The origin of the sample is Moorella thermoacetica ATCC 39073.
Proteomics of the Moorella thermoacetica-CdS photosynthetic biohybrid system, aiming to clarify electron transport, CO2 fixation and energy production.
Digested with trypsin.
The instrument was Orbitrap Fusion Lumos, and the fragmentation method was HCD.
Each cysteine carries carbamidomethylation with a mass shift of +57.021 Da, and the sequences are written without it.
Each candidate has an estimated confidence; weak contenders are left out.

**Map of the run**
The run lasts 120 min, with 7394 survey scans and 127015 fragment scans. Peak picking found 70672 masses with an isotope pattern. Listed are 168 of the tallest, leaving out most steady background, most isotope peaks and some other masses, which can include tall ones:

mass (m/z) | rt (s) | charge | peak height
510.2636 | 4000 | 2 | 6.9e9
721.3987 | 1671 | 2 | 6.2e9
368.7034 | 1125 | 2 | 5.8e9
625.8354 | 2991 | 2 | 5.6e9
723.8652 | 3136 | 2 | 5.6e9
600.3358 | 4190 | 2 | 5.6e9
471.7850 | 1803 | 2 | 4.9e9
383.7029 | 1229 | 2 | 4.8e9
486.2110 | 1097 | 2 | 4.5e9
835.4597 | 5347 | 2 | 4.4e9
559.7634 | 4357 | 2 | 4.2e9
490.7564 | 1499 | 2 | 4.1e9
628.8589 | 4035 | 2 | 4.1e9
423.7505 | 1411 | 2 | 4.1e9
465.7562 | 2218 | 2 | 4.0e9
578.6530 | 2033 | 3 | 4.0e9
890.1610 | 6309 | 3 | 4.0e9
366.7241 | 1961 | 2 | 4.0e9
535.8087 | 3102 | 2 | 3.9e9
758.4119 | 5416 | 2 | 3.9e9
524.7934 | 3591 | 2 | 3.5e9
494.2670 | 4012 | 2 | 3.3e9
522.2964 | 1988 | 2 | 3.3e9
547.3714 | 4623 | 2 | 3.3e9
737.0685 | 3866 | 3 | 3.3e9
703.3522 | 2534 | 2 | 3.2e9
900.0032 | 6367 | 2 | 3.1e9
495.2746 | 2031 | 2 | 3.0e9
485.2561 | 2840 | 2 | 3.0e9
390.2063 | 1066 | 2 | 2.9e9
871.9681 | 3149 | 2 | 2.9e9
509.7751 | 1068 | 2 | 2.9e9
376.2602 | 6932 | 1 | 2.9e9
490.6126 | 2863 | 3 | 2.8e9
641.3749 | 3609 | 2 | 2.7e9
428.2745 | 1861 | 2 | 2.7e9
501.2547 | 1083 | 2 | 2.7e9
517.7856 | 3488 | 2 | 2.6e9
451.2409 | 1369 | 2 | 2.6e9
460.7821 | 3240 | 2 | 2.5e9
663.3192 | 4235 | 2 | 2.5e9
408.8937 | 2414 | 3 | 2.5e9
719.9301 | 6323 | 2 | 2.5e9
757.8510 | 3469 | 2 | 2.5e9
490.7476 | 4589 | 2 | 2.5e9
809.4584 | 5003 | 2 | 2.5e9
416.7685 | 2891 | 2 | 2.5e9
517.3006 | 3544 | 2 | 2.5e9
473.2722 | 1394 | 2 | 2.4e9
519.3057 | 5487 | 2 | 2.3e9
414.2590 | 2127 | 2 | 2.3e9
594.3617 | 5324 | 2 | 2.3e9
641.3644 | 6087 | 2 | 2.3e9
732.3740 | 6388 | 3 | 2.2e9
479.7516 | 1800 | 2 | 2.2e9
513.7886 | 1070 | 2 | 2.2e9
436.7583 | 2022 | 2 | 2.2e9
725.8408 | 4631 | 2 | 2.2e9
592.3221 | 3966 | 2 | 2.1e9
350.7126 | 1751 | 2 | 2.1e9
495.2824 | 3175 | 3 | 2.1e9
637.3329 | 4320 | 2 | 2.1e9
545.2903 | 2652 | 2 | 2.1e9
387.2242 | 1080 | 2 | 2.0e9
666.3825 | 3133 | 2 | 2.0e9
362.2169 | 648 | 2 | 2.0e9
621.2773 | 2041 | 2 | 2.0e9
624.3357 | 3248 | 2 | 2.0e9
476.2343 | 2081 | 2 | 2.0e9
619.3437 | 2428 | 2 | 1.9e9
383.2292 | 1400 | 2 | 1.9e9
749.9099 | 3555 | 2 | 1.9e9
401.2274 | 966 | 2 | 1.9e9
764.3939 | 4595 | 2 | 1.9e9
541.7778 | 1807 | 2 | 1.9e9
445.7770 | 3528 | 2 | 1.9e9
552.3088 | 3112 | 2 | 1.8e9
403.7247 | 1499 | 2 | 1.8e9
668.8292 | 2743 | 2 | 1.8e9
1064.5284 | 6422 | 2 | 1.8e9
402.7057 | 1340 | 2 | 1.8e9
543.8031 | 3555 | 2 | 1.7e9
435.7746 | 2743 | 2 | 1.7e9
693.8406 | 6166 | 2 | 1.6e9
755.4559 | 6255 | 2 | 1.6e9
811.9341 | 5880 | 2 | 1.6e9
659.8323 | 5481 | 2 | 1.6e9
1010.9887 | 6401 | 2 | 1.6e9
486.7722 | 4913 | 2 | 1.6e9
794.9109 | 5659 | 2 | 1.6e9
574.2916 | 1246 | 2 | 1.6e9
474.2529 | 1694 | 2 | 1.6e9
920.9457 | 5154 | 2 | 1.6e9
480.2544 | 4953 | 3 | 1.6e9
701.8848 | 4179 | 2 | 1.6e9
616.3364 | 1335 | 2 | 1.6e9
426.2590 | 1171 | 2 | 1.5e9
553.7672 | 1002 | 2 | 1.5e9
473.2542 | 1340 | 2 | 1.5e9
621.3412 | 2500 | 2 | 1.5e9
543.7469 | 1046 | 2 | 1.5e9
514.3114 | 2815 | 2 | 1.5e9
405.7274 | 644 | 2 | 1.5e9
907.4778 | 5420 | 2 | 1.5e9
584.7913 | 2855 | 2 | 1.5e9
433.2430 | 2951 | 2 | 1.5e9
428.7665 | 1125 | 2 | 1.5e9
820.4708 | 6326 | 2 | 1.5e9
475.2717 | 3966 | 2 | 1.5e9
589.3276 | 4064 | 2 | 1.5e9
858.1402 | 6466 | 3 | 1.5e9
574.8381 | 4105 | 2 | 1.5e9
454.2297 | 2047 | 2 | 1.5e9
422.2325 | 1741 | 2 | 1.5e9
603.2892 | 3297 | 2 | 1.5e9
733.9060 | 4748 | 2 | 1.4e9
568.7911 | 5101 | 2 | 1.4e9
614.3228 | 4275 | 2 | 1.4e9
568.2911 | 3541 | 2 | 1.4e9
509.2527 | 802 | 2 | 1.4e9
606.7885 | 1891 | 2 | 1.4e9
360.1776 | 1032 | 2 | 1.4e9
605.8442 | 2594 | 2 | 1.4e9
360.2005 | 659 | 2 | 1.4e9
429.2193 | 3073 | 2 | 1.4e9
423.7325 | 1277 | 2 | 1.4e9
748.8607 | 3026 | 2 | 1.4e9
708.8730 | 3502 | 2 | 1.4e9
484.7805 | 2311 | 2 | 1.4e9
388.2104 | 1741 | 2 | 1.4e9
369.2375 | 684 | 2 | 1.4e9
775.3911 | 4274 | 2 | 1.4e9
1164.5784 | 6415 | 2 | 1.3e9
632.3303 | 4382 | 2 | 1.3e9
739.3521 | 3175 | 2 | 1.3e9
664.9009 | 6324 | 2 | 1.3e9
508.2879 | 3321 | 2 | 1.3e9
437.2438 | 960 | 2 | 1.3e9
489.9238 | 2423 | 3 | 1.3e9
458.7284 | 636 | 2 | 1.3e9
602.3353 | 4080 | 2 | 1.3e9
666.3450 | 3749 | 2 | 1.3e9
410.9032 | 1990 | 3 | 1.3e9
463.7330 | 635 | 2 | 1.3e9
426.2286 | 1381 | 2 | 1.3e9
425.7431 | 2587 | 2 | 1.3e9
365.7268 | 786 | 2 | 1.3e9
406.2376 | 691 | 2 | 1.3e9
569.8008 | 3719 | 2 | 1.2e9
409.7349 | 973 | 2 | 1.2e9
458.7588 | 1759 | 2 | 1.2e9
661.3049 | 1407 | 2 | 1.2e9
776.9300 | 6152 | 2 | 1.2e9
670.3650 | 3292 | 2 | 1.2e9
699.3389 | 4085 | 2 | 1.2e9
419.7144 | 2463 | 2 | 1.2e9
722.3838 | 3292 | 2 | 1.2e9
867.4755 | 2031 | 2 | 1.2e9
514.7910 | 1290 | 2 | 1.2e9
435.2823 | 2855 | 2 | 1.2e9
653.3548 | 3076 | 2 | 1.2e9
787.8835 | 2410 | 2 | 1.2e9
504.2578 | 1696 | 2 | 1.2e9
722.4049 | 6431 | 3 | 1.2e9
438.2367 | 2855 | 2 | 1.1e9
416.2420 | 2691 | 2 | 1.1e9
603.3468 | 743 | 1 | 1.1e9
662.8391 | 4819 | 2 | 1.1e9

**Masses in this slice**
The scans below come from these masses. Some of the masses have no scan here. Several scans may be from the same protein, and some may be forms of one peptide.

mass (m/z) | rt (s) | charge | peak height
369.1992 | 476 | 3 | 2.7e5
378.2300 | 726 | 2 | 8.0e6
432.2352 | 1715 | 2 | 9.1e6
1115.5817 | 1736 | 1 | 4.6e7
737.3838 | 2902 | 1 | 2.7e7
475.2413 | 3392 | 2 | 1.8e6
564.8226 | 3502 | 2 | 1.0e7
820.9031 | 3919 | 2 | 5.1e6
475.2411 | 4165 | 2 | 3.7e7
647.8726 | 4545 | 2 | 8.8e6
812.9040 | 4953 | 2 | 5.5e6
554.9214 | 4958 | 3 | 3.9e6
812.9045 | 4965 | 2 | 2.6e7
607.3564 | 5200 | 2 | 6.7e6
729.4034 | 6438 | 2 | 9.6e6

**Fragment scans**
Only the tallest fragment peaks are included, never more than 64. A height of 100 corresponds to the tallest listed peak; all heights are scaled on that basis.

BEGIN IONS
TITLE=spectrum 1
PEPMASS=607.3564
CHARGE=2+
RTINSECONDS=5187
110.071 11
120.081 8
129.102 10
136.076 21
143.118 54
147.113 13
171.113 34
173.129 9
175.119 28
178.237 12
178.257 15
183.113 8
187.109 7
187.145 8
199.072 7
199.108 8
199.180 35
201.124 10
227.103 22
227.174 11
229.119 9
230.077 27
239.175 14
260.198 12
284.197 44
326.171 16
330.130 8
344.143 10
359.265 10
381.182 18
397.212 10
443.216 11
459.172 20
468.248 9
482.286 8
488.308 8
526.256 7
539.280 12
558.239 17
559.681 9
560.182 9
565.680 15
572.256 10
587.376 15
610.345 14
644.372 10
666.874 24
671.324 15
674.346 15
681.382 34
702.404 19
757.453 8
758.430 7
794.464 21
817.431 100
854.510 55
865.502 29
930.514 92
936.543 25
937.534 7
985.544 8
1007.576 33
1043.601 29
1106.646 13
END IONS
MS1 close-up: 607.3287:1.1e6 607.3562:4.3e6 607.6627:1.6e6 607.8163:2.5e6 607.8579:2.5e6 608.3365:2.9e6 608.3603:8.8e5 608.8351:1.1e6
Peptide candidates: {"GLLLDDVEVIK": "secure"}
Protein: ATP-dependent helicase/deoxyribonuclease subunit B (addB, Q2RL78)
Explained peaks: 129.102 = y1-18; 143.118 = a2; 147.113 = y1; 171.113 = b2; 260.198 = y2; 284.197 = b3; 330.130 = internal DDV; 344.143 = internal LDD; 359.265 = y3; 443.216 = internal LDDV; 459.172 = internal DDVE; 488.308 = y4; 587.376 = y5; 702.404 = y6; 817.431 = y7; 930.514 = y8; 1043.601 = y9
Further peaks fit a co-eluting peptide: ESLSAPEVAAAIAQGIHR (3+, m/z 607.33): 175.119 = y1; 482.286 = y4; 610.345 = y5; 681.382 = y6; 794.464 = y7; 865.502 = y8; 936.543 = y9; 1007.576 = y10; 1106.646 = y11

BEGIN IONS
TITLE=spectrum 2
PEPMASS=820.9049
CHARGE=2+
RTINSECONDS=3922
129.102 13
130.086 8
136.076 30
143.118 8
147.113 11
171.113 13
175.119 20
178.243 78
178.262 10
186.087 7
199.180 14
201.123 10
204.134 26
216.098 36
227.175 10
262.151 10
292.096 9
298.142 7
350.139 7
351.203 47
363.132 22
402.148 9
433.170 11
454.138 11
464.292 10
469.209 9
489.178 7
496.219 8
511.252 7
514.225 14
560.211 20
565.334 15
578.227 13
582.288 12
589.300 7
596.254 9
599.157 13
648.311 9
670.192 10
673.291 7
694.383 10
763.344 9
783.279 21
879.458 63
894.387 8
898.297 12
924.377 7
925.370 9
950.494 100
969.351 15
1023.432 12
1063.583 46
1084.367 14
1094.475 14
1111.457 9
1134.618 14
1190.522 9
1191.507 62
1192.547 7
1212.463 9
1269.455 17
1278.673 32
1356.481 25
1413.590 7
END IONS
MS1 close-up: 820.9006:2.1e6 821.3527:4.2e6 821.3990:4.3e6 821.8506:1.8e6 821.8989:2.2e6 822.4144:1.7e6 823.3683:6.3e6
Peptide candidates: {"SAGM[Oxidation]SGAIAGGAETIFGK": "secure"}
Protein: Protein-export membrane protein SecG (Moth_0271, Q2RLT3)
Explained peaks: 129.102 = y1-18; 130.086 = y1-17; 147.113 = y1; 186.087 = internal AGG; 204.134 = y2; 216.098 = b3; 292.096 = internal GM[Oxidation]S; 351.203 = y3; 363.132 = b4; 464.292 = y4; 489.178 = b6-18; 514.225 = b7-64; 560.211 = b7-18; 565.334 = y5; 578.227 = b7; 673.291 = b8-18; 694.383 = y6; 879.458 = y9; 950.494 = y10; 1063.583 = y11; 1134.618 = y12; 1278.673 = y14

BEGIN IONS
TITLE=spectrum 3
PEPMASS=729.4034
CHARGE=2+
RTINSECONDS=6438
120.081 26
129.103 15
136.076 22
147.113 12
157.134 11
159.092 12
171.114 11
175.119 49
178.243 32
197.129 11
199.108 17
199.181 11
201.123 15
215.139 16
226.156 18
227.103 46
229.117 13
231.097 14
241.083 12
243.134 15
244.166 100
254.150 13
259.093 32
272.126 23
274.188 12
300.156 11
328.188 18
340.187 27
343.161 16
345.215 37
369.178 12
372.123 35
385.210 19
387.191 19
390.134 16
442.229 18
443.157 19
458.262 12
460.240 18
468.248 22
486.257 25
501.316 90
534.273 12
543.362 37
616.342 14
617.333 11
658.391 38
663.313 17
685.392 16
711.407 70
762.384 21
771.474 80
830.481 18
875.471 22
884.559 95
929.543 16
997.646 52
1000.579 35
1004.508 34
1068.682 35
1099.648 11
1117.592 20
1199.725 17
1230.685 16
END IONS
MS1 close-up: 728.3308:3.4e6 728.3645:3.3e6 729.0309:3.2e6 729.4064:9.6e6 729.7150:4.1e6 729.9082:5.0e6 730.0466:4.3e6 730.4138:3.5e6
Peptide candidates: {"EEMALLLDLALAR": "secure"}
Protein: ATP-dependent helicase/deoxyribonuclease subunit B (addB, Q2RL78)
Explained peaks: 175.119 = y1; 231.097 = a2; 241.083 = b2-18; 259.093 = b2; 300.156 = internal DLA; 372.123 = b3-18; 390.134 = b3; 443.157 = b4-18; 543.362 = y5; 658.391 = y6; 771.474 = y7; 884.559 = y8; 997.646 = y9; 1068.682 = y10; 1199.725 = y11

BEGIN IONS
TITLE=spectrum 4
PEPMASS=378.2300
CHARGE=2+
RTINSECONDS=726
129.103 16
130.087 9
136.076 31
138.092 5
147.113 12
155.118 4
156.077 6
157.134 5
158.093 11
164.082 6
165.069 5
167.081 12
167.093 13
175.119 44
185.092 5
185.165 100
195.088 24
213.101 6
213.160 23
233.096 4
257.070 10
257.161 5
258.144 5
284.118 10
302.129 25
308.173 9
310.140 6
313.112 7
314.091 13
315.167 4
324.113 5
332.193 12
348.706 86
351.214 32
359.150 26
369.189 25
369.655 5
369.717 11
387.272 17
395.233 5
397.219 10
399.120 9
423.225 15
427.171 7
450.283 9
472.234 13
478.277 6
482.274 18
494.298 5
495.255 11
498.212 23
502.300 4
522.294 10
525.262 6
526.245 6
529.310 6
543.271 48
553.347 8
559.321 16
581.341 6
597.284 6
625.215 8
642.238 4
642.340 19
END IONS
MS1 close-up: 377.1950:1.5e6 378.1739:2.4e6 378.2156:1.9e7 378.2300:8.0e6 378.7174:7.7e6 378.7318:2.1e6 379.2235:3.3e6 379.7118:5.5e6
Peptide candidates: unidentified

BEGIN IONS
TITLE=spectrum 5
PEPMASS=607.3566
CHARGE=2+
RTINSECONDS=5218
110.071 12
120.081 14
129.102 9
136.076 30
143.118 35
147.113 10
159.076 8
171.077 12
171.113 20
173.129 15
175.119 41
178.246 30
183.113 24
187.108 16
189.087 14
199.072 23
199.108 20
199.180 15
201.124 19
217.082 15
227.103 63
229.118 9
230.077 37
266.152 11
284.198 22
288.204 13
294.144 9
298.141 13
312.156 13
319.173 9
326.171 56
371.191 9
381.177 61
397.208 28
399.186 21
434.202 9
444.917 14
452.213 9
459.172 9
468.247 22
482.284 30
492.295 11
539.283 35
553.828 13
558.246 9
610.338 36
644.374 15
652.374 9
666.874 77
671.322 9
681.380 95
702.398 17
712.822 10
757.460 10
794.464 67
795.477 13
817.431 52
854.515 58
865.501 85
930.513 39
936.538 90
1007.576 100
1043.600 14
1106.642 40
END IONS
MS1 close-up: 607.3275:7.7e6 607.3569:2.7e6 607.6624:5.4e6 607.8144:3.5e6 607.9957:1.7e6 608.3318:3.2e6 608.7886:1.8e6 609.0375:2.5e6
The same precursor as scan 1. Recurring here: that scan's b2, b3, y1, y6, y7, y8 and y9.
Peptide candidates: {"GLLLDDVEVIK": "probable"}
Protein: ATP-dependent helicase/deoxyribonuclease subunit B (addB, Q2RL78)
Explained peaks: 129.102 = y1-18; 143.118 = a2; 147.113 = y1; 171.113 = b2; 284.198 = b3; 702.398 = y6; 817.431 = y7; 930.513 = y8; 1043.600 = y9
Further peaks fit a co-eluting peptide: ESLSAPEVAAAIAQGIHR (3+, m/z 607.33): 175.119 = y1; 217.082 = b2; 482.284 = y4; 610.338 = y5; 681.380 = y6; 794.464 = y7; 865.501 = y8; 936.538 = y9; 1007.576 = y10; 1106.642 = y11

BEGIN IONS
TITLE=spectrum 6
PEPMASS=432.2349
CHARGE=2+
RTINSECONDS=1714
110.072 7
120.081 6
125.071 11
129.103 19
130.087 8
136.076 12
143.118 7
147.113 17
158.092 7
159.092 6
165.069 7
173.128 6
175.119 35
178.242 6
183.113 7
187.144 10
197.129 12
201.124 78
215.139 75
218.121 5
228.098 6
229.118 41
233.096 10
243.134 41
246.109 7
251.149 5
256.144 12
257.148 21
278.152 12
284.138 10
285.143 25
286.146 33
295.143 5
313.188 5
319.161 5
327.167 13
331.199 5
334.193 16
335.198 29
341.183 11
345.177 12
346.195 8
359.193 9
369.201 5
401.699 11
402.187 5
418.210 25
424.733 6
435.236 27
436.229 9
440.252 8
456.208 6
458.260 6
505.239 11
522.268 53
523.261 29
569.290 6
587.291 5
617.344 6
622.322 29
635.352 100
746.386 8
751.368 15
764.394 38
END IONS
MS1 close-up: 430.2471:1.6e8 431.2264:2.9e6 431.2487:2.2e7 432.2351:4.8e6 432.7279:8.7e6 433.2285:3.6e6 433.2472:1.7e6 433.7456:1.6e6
Peptide candidates: {"VEISPYR": "secure"}
Protein: ATP-dependent helicase/deoxyribonuclease subunit B (addB, Q2RL78)
Explained peaks: 136.076 = immonium Y; 158.092 = y1-17; 175.119 = y1; 201.124 = a2; 215.139 = internal EI-28; 229.118 = b2; 243.134 = internal EI; 418.210 = y3-17; 435.236 = y3; 505.239 = y4-17; 522.268 = y4; 617.344 = y5-18; 635.352 = y5; 746.386 = y6-18; 764.394 = y6

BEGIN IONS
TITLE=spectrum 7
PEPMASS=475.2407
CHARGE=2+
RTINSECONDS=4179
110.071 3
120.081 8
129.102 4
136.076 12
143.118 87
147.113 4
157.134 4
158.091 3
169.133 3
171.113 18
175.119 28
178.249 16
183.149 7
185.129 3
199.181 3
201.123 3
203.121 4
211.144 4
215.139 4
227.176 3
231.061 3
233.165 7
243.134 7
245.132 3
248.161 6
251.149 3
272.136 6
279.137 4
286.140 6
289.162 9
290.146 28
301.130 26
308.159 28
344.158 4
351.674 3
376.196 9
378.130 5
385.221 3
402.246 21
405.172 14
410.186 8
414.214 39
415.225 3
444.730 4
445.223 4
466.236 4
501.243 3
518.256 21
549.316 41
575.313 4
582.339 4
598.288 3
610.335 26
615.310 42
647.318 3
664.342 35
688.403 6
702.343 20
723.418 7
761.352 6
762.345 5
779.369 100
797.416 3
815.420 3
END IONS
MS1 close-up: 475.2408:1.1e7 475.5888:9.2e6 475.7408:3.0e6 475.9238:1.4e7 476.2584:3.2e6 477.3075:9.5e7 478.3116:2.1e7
Peptide candidates: {"GLDDFLNR": "secure"}
Protein: Protein-export membrane protein SecG (Moth_0271, Q2RLT3)
Explained peaks: 120.081 = immonium F; 143.118 = a2; 158.091 = y1-17; 171.113 = b2; 175.119 = y1; 231.061 = internal DD; 272.136 = y2-17; 286.140 = b3; 289.162 = y2; 378.130 = internal DDF; 385.221 = y3-17; 402.246 = y3; 466.236 = precursor-18^2; 549.316 = y4; 647.318 = y5-17; 664.342 = y5; 761.352 = y6-18; 762.345 = y6-17; 779.369 = y6
Further peaks fit a co-eluting peptide: YHLPVLSPLDDR (3+, m/z 475.59): 290.146 = y2; 301.130 = b2; 405.172 = y3; 414.214 = b3; 518.256 = y4; 610.335 = b5; 615.310 = y5; 702.343 = y6; 723.418 = b6

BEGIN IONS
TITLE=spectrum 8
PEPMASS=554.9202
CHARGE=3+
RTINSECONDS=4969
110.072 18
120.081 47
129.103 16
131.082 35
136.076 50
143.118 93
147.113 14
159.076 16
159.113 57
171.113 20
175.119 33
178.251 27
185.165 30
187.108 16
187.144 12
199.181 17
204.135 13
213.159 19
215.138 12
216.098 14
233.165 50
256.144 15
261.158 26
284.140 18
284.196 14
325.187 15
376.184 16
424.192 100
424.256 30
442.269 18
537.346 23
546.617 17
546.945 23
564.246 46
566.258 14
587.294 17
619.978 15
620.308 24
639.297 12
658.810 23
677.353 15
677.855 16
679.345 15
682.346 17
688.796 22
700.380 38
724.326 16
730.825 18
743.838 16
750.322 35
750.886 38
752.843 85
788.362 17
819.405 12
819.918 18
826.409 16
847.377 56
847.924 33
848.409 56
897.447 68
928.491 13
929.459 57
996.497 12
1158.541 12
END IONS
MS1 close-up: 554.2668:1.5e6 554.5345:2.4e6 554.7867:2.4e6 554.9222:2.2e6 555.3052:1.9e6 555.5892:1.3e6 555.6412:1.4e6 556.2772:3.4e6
Peptide candidates: {"SAGMSGAIAGGAETIFGK with a calcium ion in place of two protons (+37.947 Da); the site is not settled": "outside chance"}
Protein: Protein-export membrane protein SecG (Moth_0271, Q2RLT3), if the peptide is right
Explained peaks: 120.081 = immonium F; 129.103 = y1-18; 131.082 = a2; 147.113 = y1; 159.076 = b2; 187.108 = y2-17; 204.135 = y2; 216.098 = b3; 658.810 = y14^2; 724.326 = y15^2; 743.838 = y16-18^2; 752.843 = y16^2; 788.362 = y17^2

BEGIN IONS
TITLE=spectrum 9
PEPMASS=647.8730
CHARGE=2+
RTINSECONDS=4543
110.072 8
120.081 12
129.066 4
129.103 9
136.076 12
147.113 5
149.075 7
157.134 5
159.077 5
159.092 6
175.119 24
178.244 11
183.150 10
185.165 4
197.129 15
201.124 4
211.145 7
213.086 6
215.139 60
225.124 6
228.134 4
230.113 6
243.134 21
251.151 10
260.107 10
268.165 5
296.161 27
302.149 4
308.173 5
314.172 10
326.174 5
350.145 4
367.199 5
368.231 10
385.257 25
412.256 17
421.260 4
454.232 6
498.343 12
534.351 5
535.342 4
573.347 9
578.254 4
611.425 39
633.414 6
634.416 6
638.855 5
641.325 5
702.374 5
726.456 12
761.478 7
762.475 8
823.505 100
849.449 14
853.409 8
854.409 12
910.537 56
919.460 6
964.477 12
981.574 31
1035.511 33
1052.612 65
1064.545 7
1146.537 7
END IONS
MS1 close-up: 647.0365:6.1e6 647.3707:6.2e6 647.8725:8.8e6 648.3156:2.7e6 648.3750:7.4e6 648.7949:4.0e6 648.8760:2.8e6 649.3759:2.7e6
Peptide candidates: {"EIAASPDLLPLR": "secure"}
Protein: ATP-dependent helicase/deoxyribonuclease subunit B (addB, Q2RL78)
Explained peaks: 159.077 = internal AS; 175.119 = y1; 183.150 = internal LP-28; 211.145 = internal LP; 213.086 = internal PD; 215.139 = a2; 225.124 = b2-18; 230.113 = internal AAS; 243.134 = b2; 296.161 = b3-18; 314.172 = b3; 326.174 = internal PDL; 367.199 = b4-18; 368.231 = y3-17; 385.257 = y3; 412.256 = y7^2; 454.232 = b5-18; 498.343 = y4; 611.425 = y5; 726.456 = y6; 823.505 = y7; 910.537 = y8; 981.574 = y9; 1052.612 = y10
Further peaks fit a co-eluting peptide: IHGILVQLPLPDHIDEK (3+, m/z 646.37): 147.113 = y1; 251.151 = b2; 308.173 = b3; 633.414 = b6; 641.325 = y5; 853.409 = y7

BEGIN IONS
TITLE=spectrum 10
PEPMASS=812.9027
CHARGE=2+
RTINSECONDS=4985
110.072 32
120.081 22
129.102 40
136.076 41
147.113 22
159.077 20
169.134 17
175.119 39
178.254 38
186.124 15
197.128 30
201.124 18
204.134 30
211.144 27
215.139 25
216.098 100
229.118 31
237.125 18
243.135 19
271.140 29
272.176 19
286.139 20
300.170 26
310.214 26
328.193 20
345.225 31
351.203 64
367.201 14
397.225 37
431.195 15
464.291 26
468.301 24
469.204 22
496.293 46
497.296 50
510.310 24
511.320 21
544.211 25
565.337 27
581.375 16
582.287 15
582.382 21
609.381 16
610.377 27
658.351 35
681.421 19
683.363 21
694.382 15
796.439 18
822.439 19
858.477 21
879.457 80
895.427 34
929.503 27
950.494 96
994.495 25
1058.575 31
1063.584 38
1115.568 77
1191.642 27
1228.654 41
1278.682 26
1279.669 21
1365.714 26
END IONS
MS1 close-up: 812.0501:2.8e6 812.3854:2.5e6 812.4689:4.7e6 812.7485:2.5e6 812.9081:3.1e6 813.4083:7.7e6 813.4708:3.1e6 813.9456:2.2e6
Relative to scan 2, this peptide measures about 16.00 Da lighter. Recurring here: scan 2's y3, y4, y5, y6, y9, y10, y11 and y14.
Peptide candidates: {"SAGMSGAIAGGAETIFGK": "secure"}
Protein: Protein-export membrane protein SecG (Moth_0271, Q2RLT3)
Explained peaks: 120.081 = immonium F; 129.102 = y1-18; 147.113 = y1; 159.077 = b2; 186.124 = y2-18; 204.134 = y2; 216.098 = b3; 351.203 = y3; 464.291 = y4; 544.211 = b7-18; 565.337 = y5; 694.382 = y6; 822.439 = y8; 879.457 = y9; 950.494 = y10; 1063.584 = y11; 1191.642 = y13; 1278.682 = y14

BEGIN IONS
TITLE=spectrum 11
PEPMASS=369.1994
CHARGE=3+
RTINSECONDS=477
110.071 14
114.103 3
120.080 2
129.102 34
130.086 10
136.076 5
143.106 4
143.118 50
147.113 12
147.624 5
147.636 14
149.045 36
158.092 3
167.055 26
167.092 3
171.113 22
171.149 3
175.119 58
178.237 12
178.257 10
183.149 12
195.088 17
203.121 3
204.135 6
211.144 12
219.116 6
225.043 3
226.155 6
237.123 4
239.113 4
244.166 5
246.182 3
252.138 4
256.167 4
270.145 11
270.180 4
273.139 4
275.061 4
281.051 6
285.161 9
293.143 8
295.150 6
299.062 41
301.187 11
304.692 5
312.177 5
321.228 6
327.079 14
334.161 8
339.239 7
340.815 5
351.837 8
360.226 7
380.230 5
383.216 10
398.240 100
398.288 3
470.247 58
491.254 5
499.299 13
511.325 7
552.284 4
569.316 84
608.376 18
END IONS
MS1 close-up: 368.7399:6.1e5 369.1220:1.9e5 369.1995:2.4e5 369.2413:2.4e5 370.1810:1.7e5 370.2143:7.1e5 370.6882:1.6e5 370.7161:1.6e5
Peptide candidates: unknown
Some peaks fit a peptide that may have been co-isolated: KPLPPGK (2+, m/z 368.74): 147.113 = y1; 204.135 = y2; 226.155 = b2; 301.187 = y3; 339.239 = b3; 398.240 = y4; 511.325 = y5; 608.376 = y6

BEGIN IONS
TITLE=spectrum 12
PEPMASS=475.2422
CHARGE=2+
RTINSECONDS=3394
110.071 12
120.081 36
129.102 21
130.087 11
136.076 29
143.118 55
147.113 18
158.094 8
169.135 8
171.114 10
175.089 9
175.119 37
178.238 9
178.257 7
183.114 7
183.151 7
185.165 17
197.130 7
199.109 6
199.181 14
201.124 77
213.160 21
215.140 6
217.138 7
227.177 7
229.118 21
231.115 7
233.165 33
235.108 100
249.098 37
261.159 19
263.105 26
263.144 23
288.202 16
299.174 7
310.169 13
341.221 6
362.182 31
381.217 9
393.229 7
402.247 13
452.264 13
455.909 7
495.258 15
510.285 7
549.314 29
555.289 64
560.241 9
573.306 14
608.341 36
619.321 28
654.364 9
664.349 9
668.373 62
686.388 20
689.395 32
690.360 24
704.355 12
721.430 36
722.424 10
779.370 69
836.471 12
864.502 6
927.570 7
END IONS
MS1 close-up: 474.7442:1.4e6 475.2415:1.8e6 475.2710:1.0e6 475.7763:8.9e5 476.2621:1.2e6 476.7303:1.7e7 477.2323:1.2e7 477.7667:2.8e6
The same precursor as scan 7, but 13 min earlier. The peaks in common include scan 7's b2, y1, y3, y4, y5 and y6.
Peptide candidates: {"GLDDFLNR": "secure"}
Protein: Protein-export membrane protein SecG (Moth_0271, Q2RLT3)
Explained peaks: 120.081 = immonium F; 143.118 = a2; 158.094 = y1-17; 171.114 = b2; 175.119 = y1; 402.247 = y3; 549.314 = y4; 664.349 = y5; 779.370 = y6

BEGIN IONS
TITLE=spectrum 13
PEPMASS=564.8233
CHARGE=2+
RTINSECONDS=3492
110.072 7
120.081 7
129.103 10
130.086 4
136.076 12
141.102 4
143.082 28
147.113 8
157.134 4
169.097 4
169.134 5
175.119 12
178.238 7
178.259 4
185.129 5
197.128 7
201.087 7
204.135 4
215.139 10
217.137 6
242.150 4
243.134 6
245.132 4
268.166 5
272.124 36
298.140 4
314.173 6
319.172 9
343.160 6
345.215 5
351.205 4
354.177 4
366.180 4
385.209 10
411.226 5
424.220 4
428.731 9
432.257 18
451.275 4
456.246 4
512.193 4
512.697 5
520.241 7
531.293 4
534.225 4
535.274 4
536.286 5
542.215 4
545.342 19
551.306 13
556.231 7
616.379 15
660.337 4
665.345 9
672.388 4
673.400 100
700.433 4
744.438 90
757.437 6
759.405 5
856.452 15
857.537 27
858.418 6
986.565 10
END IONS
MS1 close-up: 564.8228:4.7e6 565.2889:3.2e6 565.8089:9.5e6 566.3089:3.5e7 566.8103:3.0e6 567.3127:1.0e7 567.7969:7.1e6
Peptide candidates: {"AAELAGAILSGR": "secure"}
Protein: ATP-dependent helicase/deoxyribonuclease subunit B (addB, Q2RL78)
Explained peaks: 143.082 = b2; 157.134 = internal LA-28; 175.119 = y1; 185.129 = internal LA; 201.087 = internal AE; 215.139 = internal EL-28; 242.150 = internal LAG; 243.134 = internal EL; 272.124 = b3; 314.173 = internal AEL; 319.172 = y3; 385.209 = b4; 432.257 = y4; 456.246 = b5; 545.342 = y5; 616.379 = y6; 673.400 = y7; 744.438 = y8; 986.565 = y10
Further peaks fit a co-eluting peptide: AAMPVEWPTK (2+, m/z 565.29): 147.113 = y1; 345.215 = y3; 531.293 = y4; 660.337 = y5; 759.405 = y6; 856.452 = y7

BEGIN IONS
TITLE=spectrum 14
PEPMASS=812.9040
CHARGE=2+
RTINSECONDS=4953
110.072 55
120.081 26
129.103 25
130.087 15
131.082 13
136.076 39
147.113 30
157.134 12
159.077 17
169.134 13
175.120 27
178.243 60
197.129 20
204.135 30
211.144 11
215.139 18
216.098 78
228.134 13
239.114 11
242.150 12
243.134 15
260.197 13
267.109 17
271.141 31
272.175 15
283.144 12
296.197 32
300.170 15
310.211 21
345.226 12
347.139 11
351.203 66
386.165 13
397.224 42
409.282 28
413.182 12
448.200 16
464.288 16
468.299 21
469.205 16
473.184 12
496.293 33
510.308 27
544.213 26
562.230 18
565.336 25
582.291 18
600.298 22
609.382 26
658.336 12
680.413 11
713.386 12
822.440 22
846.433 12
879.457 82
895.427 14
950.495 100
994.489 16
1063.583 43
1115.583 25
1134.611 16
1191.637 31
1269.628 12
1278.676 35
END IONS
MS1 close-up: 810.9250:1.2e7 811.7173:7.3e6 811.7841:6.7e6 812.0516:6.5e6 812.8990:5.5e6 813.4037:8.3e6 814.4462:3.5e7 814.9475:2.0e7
The same precursor as scan 10. The peaks in common include scan 10's y4, y5, y8, y9, y10, y11, y13 and y14.
Peptide candidates: {"SAGMSGAIAGGAETIFGK": "secure"}
Protein: Protein-export membrane protein SecG (Moth_0271, Q2RLT3)
Explained peaks: 120.081 = immonium F; 129.103 = y1-18; 130.087 = y1-17; 131.082 = a2; 147.113 = y1; 159.077 = b2; 197.129 = internal TI-18; 204.135 = y2; 215.139 = internal TI; 216.098 = b3; 242.150 = internal GAI; 347.139 = b4; 351.203 = y3; 464.288 = y4; 473.184 = b6-18; 544.213 = b7-18; 562.230 = b7; 565.336 = y5; 822.440 = y8; 879.457 = y9; 950.495 = y10; 1063.583 = y11; 1134.611 = y12; 1191.637 = y13; 1278.676 = y14

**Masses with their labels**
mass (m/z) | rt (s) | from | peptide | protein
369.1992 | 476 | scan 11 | no label | -
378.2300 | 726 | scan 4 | no label | -
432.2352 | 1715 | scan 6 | VEISPYR | addB
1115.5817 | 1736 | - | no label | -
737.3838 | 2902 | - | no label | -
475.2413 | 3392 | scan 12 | GLDDFLNR | Protein-export membrane protein SecG (Q2RLT3)
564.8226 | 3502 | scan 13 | AAELAGAILSGR | addB
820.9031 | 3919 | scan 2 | SAGM[Oxidation]SGAIAGGAETIFGK | Protein-export membrane protein SecG (Q2RLT3)
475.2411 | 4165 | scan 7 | GLDDFLNR | Protein-export membrane protein SecG (Q2RLT3)
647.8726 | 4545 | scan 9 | EIAASPDLLPLR | addB
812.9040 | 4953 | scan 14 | SAGMSGAIAGGAETIFGK | Protein-export membrane protein SecG (Q2RLT3)
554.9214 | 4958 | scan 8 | SAGMSGAIAGGAETIFGK with a calcium ion in place of two protons (+37.947 Da); the site is not settled (only a guess) | Protein-export membrane protein SecG (Q2RLT3), if the peptide is right
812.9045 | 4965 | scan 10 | SAGMSGAIAGGAETIFGK | Protein-export membrane protein SecG (Q2RLT3)
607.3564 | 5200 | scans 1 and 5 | GLLLDDVEVIK | addB
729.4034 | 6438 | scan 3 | EEMALLLDLALAR | addB

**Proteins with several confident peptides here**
- Scans 1, 3, 5, 6, 9 and 13: 5 peptides of ATP-dependent helicase/deoxyribonuclease subunit B (addB, Q2RL78). These scans cover residues 1026-1036, 1041-1052 and 1069-1100 of its 1151 residues.
- Scans 2, 7, 10, 12 and 14: 2 peptides of Protein-export membrane protein SecG (Moth_0271, Q2RLT3). These scans cover residues 28-45 and 48-55 of its 74 residues. Scan 8 may belong here too.